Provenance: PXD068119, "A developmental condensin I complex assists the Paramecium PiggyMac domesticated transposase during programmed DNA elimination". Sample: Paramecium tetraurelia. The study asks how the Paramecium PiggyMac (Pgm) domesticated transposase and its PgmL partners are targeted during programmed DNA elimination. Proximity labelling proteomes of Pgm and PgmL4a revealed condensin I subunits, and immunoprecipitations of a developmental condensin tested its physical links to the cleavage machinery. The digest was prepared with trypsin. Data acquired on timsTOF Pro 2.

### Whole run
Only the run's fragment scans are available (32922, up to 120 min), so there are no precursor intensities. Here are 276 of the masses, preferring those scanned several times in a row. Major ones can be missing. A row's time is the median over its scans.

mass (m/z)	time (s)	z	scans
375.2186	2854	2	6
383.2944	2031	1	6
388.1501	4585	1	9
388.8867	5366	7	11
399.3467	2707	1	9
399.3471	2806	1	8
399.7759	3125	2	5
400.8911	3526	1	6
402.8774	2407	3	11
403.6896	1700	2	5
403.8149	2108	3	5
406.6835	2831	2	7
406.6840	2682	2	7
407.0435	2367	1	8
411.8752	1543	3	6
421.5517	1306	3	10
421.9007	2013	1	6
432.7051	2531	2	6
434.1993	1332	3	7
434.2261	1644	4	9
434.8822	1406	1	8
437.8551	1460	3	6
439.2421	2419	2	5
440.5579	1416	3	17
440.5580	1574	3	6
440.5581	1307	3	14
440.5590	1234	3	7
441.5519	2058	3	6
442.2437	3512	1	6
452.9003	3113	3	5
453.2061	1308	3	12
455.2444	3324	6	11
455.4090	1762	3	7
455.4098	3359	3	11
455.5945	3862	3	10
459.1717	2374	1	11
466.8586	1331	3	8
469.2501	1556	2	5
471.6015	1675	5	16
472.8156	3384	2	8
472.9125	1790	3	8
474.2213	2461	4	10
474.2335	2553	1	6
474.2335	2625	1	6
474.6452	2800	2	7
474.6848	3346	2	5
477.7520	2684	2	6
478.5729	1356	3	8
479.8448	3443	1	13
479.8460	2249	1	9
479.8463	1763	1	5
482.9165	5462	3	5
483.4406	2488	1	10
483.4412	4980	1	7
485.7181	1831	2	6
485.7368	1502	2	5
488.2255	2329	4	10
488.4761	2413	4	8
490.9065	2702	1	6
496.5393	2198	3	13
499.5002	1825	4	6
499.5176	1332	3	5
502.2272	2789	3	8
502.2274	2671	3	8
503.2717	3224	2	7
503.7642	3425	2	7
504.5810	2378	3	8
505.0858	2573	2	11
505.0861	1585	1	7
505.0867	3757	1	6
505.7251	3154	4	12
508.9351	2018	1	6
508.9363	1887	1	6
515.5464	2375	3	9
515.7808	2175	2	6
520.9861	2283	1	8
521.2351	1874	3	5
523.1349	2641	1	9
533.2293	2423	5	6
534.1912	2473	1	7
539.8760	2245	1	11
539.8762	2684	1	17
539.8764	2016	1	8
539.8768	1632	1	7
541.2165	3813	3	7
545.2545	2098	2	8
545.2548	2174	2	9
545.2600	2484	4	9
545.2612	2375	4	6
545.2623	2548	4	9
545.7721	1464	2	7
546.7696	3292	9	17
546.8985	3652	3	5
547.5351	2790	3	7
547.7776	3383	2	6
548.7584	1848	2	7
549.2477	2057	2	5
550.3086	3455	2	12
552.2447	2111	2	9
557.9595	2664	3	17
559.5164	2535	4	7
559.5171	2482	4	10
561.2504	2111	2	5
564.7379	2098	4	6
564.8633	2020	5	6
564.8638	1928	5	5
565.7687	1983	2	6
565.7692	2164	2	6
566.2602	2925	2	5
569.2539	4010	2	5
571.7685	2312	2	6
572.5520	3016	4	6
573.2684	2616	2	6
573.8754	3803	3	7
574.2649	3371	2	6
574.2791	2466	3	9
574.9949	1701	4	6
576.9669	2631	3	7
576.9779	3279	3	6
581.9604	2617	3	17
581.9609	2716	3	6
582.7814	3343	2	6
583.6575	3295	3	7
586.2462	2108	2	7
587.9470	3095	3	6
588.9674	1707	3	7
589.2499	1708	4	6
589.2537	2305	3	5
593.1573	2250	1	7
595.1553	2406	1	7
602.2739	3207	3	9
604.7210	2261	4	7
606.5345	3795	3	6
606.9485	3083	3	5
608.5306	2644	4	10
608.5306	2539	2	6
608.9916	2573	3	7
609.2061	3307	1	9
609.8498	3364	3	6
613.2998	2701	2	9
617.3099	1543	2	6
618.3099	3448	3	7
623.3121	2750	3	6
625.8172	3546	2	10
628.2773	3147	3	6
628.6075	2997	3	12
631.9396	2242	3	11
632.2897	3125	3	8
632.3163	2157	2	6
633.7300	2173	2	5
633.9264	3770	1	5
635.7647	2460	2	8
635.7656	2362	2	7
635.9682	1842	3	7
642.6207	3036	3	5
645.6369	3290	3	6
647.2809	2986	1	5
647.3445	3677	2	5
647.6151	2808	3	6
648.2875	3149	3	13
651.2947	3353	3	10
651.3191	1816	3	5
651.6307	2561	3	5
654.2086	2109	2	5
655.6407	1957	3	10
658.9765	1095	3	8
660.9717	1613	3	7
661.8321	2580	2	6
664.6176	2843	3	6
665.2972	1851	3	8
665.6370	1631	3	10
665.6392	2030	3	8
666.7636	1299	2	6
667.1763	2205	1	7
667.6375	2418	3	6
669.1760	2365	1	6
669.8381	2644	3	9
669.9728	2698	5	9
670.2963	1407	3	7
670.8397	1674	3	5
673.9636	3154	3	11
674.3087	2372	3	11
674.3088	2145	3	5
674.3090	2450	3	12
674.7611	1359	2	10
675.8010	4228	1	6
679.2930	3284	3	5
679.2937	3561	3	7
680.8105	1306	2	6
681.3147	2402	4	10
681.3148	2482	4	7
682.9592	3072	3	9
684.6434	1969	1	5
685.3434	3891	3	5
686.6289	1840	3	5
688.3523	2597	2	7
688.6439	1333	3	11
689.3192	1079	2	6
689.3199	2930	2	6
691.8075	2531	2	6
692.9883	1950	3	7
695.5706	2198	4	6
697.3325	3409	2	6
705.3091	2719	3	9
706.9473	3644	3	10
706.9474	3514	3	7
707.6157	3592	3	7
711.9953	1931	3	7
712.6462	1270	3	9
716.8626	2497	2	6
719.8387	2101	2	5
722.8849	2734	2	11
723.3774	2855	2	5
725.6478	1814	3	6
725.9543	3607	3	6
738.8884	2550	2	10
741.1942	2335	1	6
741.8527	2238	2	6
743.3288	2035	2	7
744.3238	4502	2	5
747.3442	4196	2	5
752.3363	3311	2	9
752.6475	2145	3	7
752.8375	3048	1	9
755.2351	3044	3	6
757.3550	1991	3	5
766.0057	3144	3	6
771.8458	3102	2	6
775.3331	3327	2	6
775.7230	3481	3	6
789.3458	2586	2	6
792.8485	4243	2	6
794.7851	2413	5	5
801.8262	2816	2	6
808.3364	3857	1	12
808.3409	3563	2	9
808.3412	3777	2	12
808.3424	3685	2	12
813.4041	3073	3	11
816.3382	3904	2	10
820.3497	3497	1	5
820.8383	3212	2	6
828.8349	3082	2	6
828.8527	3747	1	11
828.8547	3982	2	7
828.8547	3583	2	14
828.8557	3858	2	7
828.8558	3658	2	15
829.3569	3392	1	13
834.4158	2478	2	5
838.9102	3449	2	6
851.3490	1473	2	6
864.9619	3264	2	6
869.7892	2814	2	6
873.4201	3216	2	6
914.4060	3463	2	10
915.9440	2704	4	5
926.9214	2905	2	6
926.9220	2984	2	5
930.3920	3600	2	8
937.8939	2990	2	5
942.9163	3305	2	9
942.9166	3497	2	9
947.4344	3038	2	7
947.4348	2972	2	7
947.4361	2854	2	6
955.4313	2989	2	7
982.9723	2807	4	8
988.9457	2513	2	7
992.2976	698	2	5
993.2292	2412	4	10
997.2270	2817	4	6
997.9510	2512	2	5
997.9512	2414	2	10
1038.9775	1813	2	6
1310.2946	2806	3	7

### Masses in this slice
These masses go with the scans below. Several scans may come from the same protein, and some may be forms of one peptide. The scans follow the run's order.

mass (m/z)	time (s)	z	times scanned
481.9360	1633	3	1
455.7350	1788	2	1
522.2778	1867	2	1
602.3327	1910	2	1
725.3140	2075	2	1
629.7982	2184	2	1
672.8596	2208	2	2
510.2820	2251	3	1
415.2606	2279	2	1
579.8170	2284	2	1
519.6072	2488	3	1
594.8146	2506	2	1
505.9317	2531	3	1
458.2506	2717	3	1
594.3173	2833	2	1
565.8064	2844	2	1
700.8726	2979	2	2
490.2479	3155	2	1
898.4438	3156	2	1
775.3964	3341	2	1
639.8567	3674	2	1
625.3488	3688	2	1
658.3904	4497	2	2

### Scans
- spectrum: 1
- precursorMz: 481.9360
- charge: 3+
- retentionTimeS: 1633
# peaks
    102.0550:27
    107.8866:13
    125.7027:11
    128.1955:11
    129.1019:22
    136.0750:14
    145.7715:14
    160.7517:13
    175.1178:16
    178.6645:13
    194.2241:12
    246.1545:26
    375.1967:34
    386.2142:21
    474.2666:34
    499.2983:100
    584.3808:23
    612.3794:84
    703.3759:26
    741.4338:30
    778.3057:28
Ion assignments: 499.2983: b4, 612.3794: b5, 375.1967: y3, 474.2666: y4, 741.4338: b6, 102.0550: immonium E, 246.1545: y2, 703.3759: y6, 386.2142: b3, 175.1178: y1
Possible peptides: {"RQTLIETQVEAR": 0.99}

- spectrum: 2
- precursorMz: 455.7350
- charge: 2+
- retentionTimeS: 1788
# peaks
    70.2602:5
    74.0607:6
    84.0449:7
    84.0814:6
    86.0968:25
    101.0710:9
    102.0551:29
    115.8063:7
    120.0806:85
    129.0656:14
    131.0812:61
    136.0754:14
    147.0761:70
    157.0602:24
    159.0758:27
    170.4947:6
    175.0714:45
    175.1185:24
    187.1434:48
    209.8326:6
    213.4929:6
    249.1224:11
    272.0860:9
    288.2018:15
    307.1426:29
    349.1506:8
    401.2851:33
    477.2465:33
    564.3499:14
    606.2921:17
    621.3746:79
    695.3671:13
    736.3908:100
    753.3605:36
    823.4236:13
Ion assignments: 736.3908: y6, 621.3746: y5, 147.0761: a2, 175.0714: b2, 401.2851: y3, 86.0968: immonium L/I, 175.1185: y1, 157.0602: b2-H2O, 288.2018: y2, 136.0754: immonium Y, 564.3499: y4, 823.4236: y7, 272.0860: b3-H2O
Possible peptides: {"SSDGYILR": 0.99}

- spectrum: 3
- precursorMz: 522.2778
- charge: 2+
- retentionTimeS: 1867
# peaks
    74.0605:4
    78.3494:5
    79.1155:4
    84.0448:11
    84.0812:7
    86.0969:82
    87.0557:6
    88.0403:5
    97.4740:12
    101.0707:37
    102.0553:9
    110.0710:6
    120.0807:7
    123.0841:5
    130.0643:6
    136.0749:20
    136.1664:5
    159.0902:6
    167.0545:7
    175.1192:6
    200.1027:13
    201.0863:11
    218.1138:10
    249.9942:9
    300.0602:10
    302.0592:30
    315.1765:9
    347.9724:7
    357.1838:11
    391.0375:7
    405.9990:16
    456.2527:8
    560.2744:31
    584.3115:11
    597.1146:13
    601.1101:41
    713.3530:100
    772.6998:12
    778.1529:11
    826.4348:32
Ion assignments: 713.3530: b6, 86.0969: immonium L/I, 101.0707: immonium Q, 826.4348: b7, 200.1027: y2-H2O, 357.1838: b6²⁺, 201.0863: y2-NH3, 584.3115: b5, 84.0448: immonium E-H2O, 218.1138: y2, 102.0553: immonium E, 456.2527: b4
Possible peptides: {"ARIDQELQA": 0.95}

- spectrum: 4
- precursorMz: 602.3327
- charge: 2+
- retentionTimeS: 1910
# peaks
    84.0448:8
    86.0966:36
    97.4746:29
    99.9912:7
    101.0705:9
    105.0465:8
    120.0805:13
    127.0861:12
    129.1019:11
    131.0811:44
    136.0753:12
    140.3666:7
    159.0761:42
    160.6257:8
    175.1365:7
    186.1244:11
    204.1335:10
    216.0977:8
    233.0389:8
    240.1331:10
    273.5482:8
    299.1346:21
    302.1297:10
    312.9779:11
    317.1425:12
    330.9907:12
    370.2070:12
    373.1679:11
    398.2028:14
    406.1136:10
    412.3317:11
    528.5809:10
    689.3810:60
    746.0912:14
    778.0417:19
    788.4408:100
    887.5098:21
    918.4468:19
Ion assignments: 788.4408: y7, 689.3810: y6, 131.0811: a2, 159.0761: b2, 86.0966: immonium L/I, 299.1346: b4-H2O, 887.5098: y8, 398.2028: b5-H2O, 317.1425: b4, 129.1019: y1-H2O, 216.0977: b3
Possible peptides: {"SAGTVVATE[+57.0215]AIK": 0.35, "something else": 0.65}

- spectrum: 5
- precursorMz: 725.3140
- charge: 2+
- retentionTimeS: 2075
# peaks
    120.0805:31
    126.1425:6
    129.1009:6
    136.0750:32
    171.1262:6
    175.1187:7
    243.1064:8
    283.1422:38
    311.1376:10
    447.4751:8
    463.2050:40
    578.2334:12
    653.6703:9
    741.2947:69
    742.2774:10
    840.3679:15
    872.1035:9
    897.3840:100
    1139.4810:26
Ion assignments: 897.3840: y8, 741.2947: y6, 463.2050: y4, 283.1422: a2, 136.0750: immonium Y, 120.0805: immonium F, 1139.4810: y10, 840.3679: y7, 578.2334: y5, 311.1376: b2, 243.1064: NQ internal, 175.1187: y1
Possible peptides: {"FYNQGVYDGAC[+57.0215]R": 0.99}

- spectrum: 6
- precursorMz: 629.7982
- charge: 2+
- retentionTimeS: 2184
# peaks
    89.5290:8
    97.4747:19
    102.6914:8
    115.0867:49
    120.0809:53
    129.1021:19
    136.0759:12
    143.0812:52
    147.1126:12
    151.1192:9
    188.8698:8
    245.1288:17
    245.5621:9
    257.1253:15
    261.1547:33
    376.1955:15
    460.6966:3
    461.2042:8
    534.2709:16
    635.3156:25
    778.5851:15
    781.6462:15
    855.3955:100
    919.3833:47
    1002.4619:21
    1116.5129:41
Ion assignments: 855.3955: y7, 120.0809: immonium F, 143.0812: b2, 115.0867: a2, 1116.5129: y10, 261.1547: y2, 635.3156: y5, 1002.4619: y8, 129.1021: y1-H2O, 534.2709: y4, 257.1253: b4, 136.0759: immonium Y, 147.1126: y1
Possible peptides: {"AAGGFGYTC[+57.0215]INK": 0.99}

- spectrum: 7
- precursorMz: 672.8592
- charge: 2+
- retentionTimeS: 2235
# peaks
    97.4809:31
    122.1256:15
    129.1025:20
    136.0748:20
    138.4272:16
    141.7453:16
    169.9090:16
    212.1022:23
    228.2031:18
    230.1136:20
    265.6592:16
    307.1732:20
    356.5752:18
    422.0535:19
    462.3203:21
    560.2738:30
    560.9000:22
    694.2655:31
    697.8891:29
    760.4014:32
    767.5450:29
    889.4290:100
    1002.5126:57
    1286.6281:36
Ion assignments: 889.4290: y7, 1002.5126: y8, 760.4014: y6, 212.1022: b2-H2O, 230.1136: b2
Possible peptides: {"QTLIETQVE[+57.0215]AR": 0.35, "something else": 0.65}

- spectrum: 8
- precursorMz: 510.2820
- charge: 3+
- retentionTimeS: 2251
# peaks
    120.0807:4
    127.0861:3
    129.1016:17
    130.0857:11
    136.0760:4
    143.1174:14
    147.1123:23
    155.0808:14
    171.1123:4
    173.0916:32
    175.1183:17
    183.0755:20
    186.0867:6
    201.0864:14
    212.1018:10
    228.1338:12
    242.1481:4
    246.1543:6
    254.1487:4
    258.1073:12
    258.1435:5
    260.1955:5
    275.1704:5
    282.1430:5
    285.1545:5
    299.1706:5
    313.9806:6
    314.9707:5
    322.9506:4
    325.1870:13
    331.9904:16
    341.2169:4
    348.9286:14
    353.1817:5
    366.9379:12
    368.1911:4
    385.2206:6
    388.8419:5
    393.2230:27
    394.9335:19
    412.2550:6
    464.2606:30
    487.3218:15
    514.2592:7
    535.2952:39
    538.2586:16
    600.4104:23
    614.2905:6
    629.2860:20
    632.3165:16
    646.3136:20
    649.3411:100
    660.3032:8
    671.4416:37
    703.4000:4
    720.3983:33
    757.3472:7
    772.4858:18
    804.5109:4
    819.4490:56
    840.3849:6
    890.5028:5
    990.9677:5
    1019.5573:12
Ion assignments: 671.4416: y6, 600.4104: y5, 147.1123: y1, 629.2860: b6, 772.4858: y7, 129.1016: y1-H2O, 487.3218: y4, 130.0857: y1-NH3, 757.3472: b7, 514.2592: b5, 840.3849: b8-H2O, 385.2206: b4, 412.2550: ALNL internal, 299.1706: ALN internal, 260.1955: y2, 341.2169: LNL internal, 368.1911: b4-NH3
Possible peptides: {"KGQAEDQTALNLIK": 0.99}
Likely also present: EAGLNAAFAR, charge 2, m/z 510.27; its peaks: 175.1183: y1, 201.0864: b2, 246.1543: y2, 258.1073: b3, 393.2230: y3, 464.2606: y4, 535.2952: y5, 649.3411: y6, 819.4490: y8

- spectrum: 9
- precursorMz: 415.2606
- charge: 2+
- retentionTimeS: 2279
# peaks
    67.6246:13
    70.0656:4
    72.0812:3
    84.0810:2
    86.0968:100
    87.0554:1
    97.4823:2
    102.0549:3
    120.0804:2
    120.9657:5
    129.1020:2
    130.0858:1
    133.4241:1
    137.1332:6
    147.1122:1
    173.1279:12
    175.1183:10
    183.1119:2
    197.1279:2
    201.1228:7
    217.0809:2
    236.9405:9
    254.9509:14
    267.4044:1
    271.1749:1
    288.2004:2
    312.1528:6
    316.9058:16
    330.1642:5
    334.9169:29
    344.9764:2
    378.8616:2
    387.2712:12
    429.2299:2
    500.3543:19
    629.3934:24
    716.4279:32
Ion assignments: 86.0968: immonium L/I, 716.4279: y6, 629.3934: y5, 500.3543: y4, 387.2712: y3, 173.1279: a2, 175.1183: y1, 201.1228: b2, 312.1528: b3-H2O, 330.1642: b3, 102.0549: immonium E, 72.0812: immonium V, 288.2004: y2, 183.1119: b2-H2O, 217.0809: SE internal, 429.2299: SEIV internal, 271.1749: y2-NH3
Possible peptides: {"ISEIVLR": 0.98}

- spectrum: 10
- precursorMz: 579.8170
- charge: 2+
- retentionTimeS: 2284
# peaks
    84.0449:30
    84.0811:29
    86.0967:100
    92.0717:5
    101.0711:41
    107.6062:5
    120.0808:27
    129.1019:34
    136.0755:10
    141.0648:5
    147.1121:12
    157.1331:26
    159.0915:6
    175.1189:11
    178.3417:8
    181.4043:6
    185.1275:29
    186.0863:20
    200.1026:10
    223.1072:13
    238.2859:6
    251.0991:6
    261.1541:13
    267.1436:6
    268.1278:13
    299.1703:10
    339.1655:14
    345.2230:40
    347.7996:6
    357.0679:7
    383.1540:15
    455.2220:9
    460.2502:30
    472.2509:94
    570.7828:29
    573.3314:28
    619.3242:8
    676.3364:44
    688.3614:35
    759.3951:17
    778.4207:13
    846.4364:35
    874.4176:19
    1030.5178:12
Ion assignments: 86.0967: immonium L/I, 472.2509: y4, 676.3364: y6, 101.0711: immonium Q, 846.4364: y8, 129.1019: y1-H2O, 84.0449: immonium Q-NH3, 84.0811: immonium K-NH3, 185.1275: b2, 120.0808: immonium F, 157.1331: a2, 186.0863: QG internal, 261.1541: y2, 147.1121: y1, 200.1026: AQ internal, 299.1703: QGL internal, 455.2220: y4-NH3, 619.3242: y5
Possible peptides: {"IAQGLGFPNNK": 0.99}

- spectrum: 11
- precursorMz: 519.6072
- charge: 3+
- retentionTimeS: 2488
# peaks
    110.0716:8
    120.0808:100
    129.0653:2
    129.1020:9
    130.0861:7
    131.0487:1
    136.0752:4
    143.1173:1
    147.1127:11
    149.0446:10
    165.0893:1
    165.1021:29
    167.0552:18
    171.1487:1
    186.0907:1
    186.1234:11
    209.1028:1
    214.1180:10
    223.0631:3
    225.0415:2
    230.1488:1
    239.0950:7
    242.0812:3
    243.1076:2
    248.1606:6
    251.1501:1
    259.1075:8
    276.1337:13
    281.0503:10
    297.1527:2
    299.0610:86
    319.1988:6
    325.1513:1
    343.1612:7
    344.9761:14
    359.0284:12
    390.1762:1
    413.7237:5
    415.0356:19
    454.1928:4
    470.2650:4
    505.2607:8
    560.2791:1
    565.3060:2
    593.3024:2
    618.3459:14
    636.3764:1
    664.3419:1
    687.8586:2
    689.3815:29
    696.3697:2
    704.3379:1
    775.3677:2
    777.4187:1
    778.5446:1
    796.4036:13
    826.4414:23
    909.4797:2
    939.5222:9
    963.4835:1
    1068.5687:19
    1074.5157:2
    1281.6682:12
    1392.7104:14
Ion assignments: 120.0808: immonium F, 689.3815: y7, 826.4414: y8, 1068.5687: y10, 618.3459: y6, 276.1337: b2, 1281.6682: y12, 186.1234: NV-CO internal, 147.1127: y1, 214.1180: NV internal, 129.1020: y1-H2O, 939.5222: y9, 505.2607: y5, 259.1075: b2-NH3, 110.0716: immonium H, 130.0861: y1-NH3, 343.1612: NVE internal, 319.1988: y3, 248.1606: y2, 413.7237: y8²⁺, 470.2650: y9²⁺, 696.3697: y13-H2O²⁺, 243.1076: QN internal, 230.1488: y2-H2O, 325.1513: NVE-H2O internal, 390.1762: b3, 251.1501: LH internal, 209.1028: HA internal
Possible peptides: {"FQNVELHALGEATK": 0.99}

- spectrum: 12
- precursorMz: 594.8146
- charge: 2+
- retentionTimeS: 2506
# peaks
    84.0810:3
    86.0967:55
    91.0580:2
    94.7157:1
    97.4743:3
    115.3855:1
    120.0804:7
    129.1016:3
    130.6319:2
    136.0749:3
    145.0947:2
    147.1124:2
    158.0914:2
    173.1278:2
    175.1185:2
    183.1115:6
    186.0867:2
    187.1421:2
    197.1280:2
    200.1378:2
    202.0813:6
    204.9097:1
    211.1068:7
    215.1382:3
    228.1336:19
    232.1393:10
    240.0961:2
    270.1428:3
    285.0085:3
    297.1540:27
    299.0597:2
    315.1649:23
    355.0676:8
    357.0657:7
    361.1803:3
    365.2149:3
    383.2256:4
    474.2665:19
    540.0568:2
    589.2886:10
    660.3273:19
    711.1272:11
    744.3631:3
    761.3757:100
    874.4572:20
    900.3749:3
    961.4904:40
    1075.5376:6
Ion assignments: 761.3757: y7, 86.0967: immonium L/I, 961.4904: y9, 297.1540: b3-H2O, 315.1649: b3, 874.4572: y8, 228.1336: b2, 474.2665: y4, 660.3273: y6, 232.1393: y2, 589.2886: y5, 211.1068: b2-NH3, 202.0813: NS internal, 1075.5376: y10, 361.1803: y3, 215.1382: IT internal, 187.1421: IT-CO internal, 200.1378: a2, 158.0914: y1-NH3, 197.1280: IT-H2O internal, 175.1185: y1
Possible peptides: {"INSITADIEGR": 0.99}

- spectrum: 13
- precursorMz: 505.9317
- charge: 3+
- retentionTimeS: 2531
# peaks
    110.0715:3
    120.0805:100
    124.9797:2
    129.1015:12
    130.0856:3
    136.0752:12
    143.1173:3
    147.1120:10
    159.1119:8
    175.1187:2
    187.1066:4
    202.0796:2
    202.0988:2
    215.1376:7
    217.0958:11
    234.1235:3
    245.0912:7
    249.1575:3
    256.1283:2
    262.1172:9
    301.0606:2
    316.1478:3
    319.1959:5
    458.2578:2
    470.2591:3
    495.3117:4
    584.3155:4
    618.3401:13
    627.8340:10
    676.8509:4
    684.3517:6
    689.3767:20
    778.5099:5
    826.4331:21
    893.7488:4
Ion assignments: 120.0805: immonium F, 826.4331: y8, 689.3767: y7, 618.3401: y6, 129.1015: y1-H2O, 147.1120: y1, 627.8340: y12²⁺, 262.1172: b2, 159.1119: SV-CO internal, 245.0912: b2-NH3, 319.1959: y3, 584.3155: y11²⁺, 187.1066: SV internal, 130.0856: y1-NH3, 316.1478: SVE internal, 110.0715: immonium H, 470.2591: y9²⁺, 234.1235: a2, 202.0796: NS internal
Possible peptides: {"FNSVELHALGEATK": 0.99}

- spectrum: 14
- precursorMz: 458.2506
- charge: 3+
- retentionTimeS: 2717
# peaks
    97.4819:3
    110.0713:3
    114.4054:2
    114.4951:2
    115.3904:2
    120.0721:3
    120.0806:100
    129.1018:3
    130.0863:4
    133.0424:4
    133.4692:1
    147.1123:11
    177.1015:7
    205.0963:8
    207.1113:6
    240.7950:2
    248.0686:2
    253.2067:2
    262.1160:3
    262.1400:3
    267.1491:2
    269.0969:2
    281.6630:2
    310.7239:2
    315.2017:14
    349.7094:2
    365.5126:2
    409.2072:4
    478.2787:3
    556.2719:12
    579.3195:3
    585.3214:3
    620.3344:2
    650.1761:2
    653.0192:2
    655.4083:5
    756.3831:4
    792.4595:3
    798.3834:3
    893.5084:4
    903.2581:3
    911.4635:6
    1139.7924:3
Ion assignments: 120.0806: immonium F, 315.2017: y3, 147.1123: y1, 205.0963: b2, 177.1015: a2, 655.4083: y6, 130.0863: y1-NH3, 409.2072: b8²⁺, 893.5084: y8, 129.1018: y1-H2O, 262.1160: b3, 792.4595: y7, 110.0713: immonium H
Possible peptides: {"FGGFATHVQLPAK": 0.99}

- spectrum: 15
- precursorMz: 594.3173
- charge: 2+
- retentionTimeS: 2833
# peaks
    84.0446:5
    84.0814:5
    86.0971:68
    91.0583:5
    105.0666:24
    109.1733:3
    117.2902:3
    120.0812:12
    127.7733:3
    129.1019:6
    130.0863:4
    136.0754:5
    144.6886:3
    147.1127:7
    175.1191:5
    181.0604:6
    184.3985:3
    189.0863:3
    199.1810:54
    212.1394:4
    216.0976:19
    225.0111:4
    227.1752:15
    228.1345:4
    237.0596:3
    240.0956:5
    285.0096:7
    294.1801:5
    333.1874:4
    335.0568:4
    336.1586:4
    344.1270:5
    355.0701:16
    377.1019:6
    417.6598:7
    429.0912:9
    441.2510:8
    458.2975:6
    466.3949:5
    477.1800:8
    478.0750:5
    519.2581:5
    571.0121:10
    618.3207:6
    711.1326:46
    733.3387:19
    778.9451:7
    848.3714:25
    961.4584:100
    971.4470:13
Ion assignments: 961.4584: y8, 86.0971: immonium L/I, 199.1810: a2, 848.3714: y7, 227.1752: b2, 618.3207: y5, 175.1191: y1, 333.1874: y3
Possible peptides: {"LIIDDVE[+57.0215]GTR": 0.75, "something else": 0.25}

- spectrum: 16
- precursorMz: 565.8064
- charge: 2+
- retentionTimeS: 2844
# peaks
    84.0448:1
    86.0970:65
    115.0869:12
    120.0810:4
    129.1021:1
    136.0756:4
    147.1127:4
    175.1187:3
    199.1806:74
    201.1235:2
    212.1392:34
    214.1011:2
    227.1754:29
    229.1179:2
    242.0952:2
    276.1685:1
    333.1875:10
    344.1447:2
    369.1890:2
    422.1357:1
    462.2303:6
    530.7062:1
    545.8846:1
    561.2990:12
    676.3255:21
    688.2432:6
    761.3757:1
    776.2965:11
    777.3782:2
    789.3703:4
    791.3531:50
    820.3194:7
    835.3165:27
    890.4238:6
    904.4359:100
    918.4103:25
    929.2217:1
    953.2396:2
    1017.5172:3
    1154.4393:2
Ion assignments: 904.4359: y8, 199.1806: a2, 86.0970: immonium L/I, 791.3531: y7, 227.1754: b2, 676.3255: y6, 561.2990: y5, 333.1875: y3, 462.2303: y4, 1017.5172: y9, 175.1187: y1, 229.1179: ID internal, 344.1447: IDD internal, 201.1235: ID-CO internal, 276.1685: y2, 84.0448: immonium E-H2O
Possible peptides: {"LIIDDVEGTR": 0.99}

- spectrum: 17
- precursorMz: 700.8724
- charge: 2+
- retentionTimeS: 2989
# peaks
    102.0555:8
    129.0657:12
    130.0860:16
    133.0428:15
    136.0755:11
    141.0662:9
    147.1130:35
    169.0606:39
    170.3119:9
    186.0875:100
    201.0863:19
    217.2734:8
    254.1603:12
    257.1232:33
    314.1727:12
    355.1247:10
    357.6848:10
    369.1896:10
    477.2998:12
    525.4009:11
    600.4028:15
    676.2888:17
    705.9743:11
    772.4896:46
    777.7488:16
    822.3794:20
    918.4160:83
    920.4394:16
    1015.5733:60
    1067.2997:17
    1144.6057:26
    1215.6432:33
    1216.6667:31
Compared with scan 8, the neutral mass is about 128.09 Da lighter. Recurring here: scan 8's y1, y5 and y7. Shifted by that mass: scan 8's b4 to 257.1232 (b3 here).
Ion assignments: 186.0875: b2, 1015.5733: y9, 772.4896: y7, 169.0606: b2-NH3, 147.1130: y1, 1215.6432: y11, 257.1232: b3, 1144.6057: y10, 201.0863: AE internal, 130.0860: y1-NH3, 600.4028: y5, 102.0555: immonium E
Possible peptides: {"GQAEDQTALNLIK": 0.99}

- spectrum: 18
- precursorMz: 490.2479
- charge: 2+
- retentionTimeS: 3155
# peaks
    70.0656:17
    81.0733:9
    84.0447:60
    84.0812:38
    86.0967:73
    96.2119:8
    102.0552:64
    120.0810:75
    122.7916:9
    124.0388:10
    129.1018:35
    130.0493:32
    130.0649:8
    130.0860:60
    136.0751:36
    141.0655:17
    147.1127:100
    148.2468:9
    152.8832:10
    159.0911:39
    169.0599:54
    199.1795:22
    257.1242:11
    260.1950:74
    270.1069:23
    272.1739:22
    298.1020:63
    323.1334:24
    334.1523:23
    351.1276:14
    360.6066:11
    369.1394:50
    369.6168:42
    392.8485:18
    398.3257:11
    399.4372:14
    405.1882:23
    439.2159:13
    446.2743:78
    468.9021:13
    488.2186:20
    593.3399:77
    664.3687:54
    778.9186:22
Ion assignments: 147.1127: y1, 446.2743: y3, 593.3399: y4, 120.0810: immonium F, 260.1950: y2, 86.0967: immonium L/I, 102.0552: a1, 298.1020: b3-H2O, 130.0860: y1-NH3, 84.0447: immonium E-H2O, 169.0599: b2-H2O, 664.3687: y5, 369.1394: b4-H2O, 159.0911: immonium W, 84.0812: immonium K-NH3, 129.1018: y1-H2O, 334.1523: FW internal, 405.1882: AFW internal
Possible peptides: {"EGEAFWIK": 0.99}

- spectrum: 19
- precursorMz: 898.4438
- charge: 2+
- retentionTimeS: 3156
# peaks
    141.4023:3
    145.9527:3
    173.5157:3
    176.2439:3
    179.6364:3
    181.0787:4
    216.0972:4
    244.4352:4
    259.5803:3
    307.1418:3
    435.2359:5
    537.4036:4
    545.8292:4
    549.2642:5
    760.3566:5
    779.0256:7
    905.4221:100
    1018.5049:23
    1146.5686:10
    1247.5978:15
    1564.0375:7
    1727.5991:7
Ion assignments: 905.4221: y7, 1018.5049: y8, 1247.5978: y10, 1146.5686: y9, 760.3566: b7-H2O, 435.2359: y3, 549.2642: b5, 216.0972: TN internal
Possible peptides: {"LGTNYTQLPVNC[+57.0215]PYR": 0.90}

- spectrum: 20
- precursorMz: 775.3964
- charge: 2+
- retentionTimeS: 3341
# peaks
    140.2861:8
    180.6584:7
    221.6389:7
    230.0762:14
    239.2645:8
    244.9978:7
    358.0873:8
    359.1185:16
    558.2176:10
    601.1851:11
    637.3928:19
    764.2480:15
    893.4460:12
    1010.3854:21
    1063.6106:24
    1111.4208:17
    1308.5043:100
Ion assignments: 1063.6106: y9, 637.3928: y5, 359.1185: b3, 230.0762: b2, 558.2176: b5
Possible peptides: {"NDEQAQQVYTLLK": 0.90}

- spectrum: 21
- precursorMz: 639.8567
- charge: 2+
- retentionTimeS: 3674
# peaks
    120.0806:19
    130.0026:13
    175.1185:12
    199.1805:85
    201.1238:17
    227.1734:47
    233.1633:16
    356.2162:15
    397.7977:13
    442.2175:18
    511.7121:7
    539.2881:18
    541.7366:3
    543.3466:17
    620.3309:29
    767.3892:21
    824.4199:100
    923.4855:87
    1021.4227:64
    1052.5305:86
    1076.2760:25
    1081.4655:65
Ion assignments: 824.4199: y8, 923.4855: y9, 1052.5305: y10, 199.1805: a2, 227.1734: b2, 620.3309: y6, 120.0806: immonium F, 201.1238: SL internal, 356.2162: b3, 175.1185: y1
Possible peptides: {"LIEVGFSSLSAR": 0.90}

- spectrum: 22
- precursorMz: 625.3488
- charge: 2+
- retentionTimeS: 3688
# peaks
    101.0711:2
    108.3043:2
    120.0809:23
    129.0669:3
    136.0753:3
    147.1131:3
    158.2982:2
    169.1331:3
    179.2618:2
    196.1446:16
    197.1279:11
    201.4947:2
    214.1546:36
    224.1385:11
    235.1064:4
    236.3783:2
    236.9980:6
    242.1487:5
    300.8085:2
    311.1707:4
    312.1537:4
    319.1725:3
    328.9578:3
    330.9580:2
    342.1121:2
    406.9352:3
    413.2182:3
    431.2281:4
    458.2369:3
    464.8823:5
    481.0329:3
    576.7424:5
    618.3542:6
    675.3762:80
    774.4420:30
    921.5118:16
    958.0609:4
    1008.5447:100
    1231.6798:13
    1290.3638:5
Ion assignments: 1008.5447: y10, 675.3762: y7, 214.1546: a2, 774.4420: y8, 120.0809: immonium F, 921.5118: y9, 224.1385: b2-H2O, 618.3542: y6, 242.1487: b2, 311.1707: b3-H2O, 312.1537: b3-NH3, 235.1064: SF internal, 458.2369: b4-H2O, 319.1725: y3, 101.0711: a1
Possible peptides: {"QISFVGSLVGSR": 0.99}

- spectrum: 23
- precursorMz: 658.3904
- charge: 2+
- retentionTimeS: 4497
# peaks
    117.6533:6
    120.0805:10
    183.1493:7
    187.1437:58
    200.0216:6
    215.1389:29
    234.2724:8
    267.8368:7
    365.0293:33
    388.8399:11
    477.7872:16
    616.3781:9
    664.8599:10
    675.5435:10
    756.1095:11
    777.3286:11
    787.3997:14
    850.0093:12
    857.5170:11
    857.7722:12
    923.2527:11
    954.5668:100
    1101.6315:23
Ion assignments: 954.5668: y8, 187.1437: a2, 215.1389: b2, 1101.6315: y9, 477.7872: y8²⁺, 857.5170: y7, 120.0805: immonium F, 616.3781: y5
Possible peptides: {"TIFPLQNITLR": 0.90}

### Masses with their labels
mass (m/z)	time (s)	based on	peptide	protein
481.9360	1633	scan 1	RQTLIETQVEAR	Small ribosomal subunit protein eS1 (A0C5S9)
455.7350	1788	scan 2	SSDGYILR	Small ribosomal subunit protein eS1 (A0C5S9)
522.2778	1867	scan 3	ARIDQELQA	DNA/RNA-binding protein Alba-like domain-containing protein (A0C4V1)
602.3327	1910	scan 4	SAGTVVATE[+57.0215]AIK (only a guess)	Small ribosomal subunit protein eS1 (A0C5S9), if the peptide is right
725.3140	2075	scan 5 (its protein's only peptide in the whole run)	FYNQGVYDGAC[+57.0215]R	cathepsin L (A0D3D1) (rests on one peptide)
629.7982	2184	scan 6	AAGGFGYTC[+57.0215]INK	a variant or close relative of Small ribosomal subunit protein eS1 (A0C5S9)
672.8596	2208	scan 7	QTLIETQVE[+57.0215]AR (only a guess)	Small ribosomal subunit protein eS1 (A0C5S9), if the peptide is right
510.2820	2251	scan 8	KGQAEDQTALNLIK	a variant or close relative of Small ribosomal subunit protein eS1 (A0C5S9)
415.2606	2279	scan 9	ISEIVLR	Small ribosomal subunit protein eS1 (A0C5S9)
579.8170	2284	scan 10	IAQGLGFPNNK	Catalase (A0DIN2)
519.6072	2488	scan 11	FQNVELHALGEATK	DNA/RNA-binding protein Alba-like domain-containing protein (A0C4V1)
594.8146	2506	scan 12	INSITADIEGR	a variant or close relative of DNA/RNA-binding protein Alba-like domain-containing protein (A0C4V1)
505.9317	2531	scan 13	FNSVELHALGEATK	a variant or close relative of DNA/RNA-binding protein Alba-like domain-containing protein (A0C4V1)
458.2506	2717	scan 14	FGGFATHVQLPAK	Enoyl reductase (ER) domain-containing protein (A0CTT6)
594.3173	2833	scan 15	LIIDDVE[+57.0215]GTR (uncertain)	Small ribosomal subunit protein eS1 (A0C5S9), if the peptide is right
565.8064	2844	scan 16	LIIDDVEGTR	Small ribosomal subunit protein eS1 (A0C5S9)
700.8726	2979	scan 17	GQAEDQTALNLIK	a variant or close relative of Small ribosomal subunit protein eS1 (A0C5S9)
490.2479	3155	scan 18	EGEAFWIK	Catalase (A0DIN2)
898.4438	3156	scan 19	LGTNYTQLPVNC[+57.0215]PYR	Catalase (A0DIN2)
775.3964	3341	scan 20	NDEQAQQVYTLLK	Glycylpeptide N-tetradecanoyltransferase (A0DYD7)
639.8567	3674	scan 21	LIEVGFSSLSAR	Glycylpeptide N-tetradecanoyltransferase (A0DYD7)
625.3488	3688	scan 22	QISFVGSLVGSR	Enoyl reductase (ER) domain-containing protein (A0CTT6)
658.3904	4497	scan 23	TIFPLQNITLR	Small ribosomal subunit protein eS1 (A0C5S9)

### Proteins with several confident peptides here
- Scans 1, 2, 6, 8, 9, 16, 17 and 23: 8 peptides of Small ribosomal subunit protein eS1 (GSPATT00035275001, A0C5S9) or of its close relatives. Scans 4, 7 and 15 may belong here too.
- Scans 3, 11, 12 and 13: 4 peptides of DNA/RNA-binding protein Alba-like domain-containing protein (GSPATT00006317001, A0C4V1) or of its close relatives.
- Scans 10, 18 and 19: 3 peptides of Catalase (GSPATT00017256001, A0DIN2). These scans cover residues 208-215, 348-362 and 475-485 of its 488 residues.
- Scans 14 and 22: 2 peptides of Enoyl reductase (ER) domain-containing protein (GSPATT00010437001, A0CTT6). These scans cover residues 137-149 and 299-310 of its 366 residues.
- Scans 20 and 21: 2 peptides of Glycylpeptide N-tetradecanoyltransferase (GSPATT00003022001, A0DYD7). These scans cover residues 102-114 and 243-254 of its 435 residues.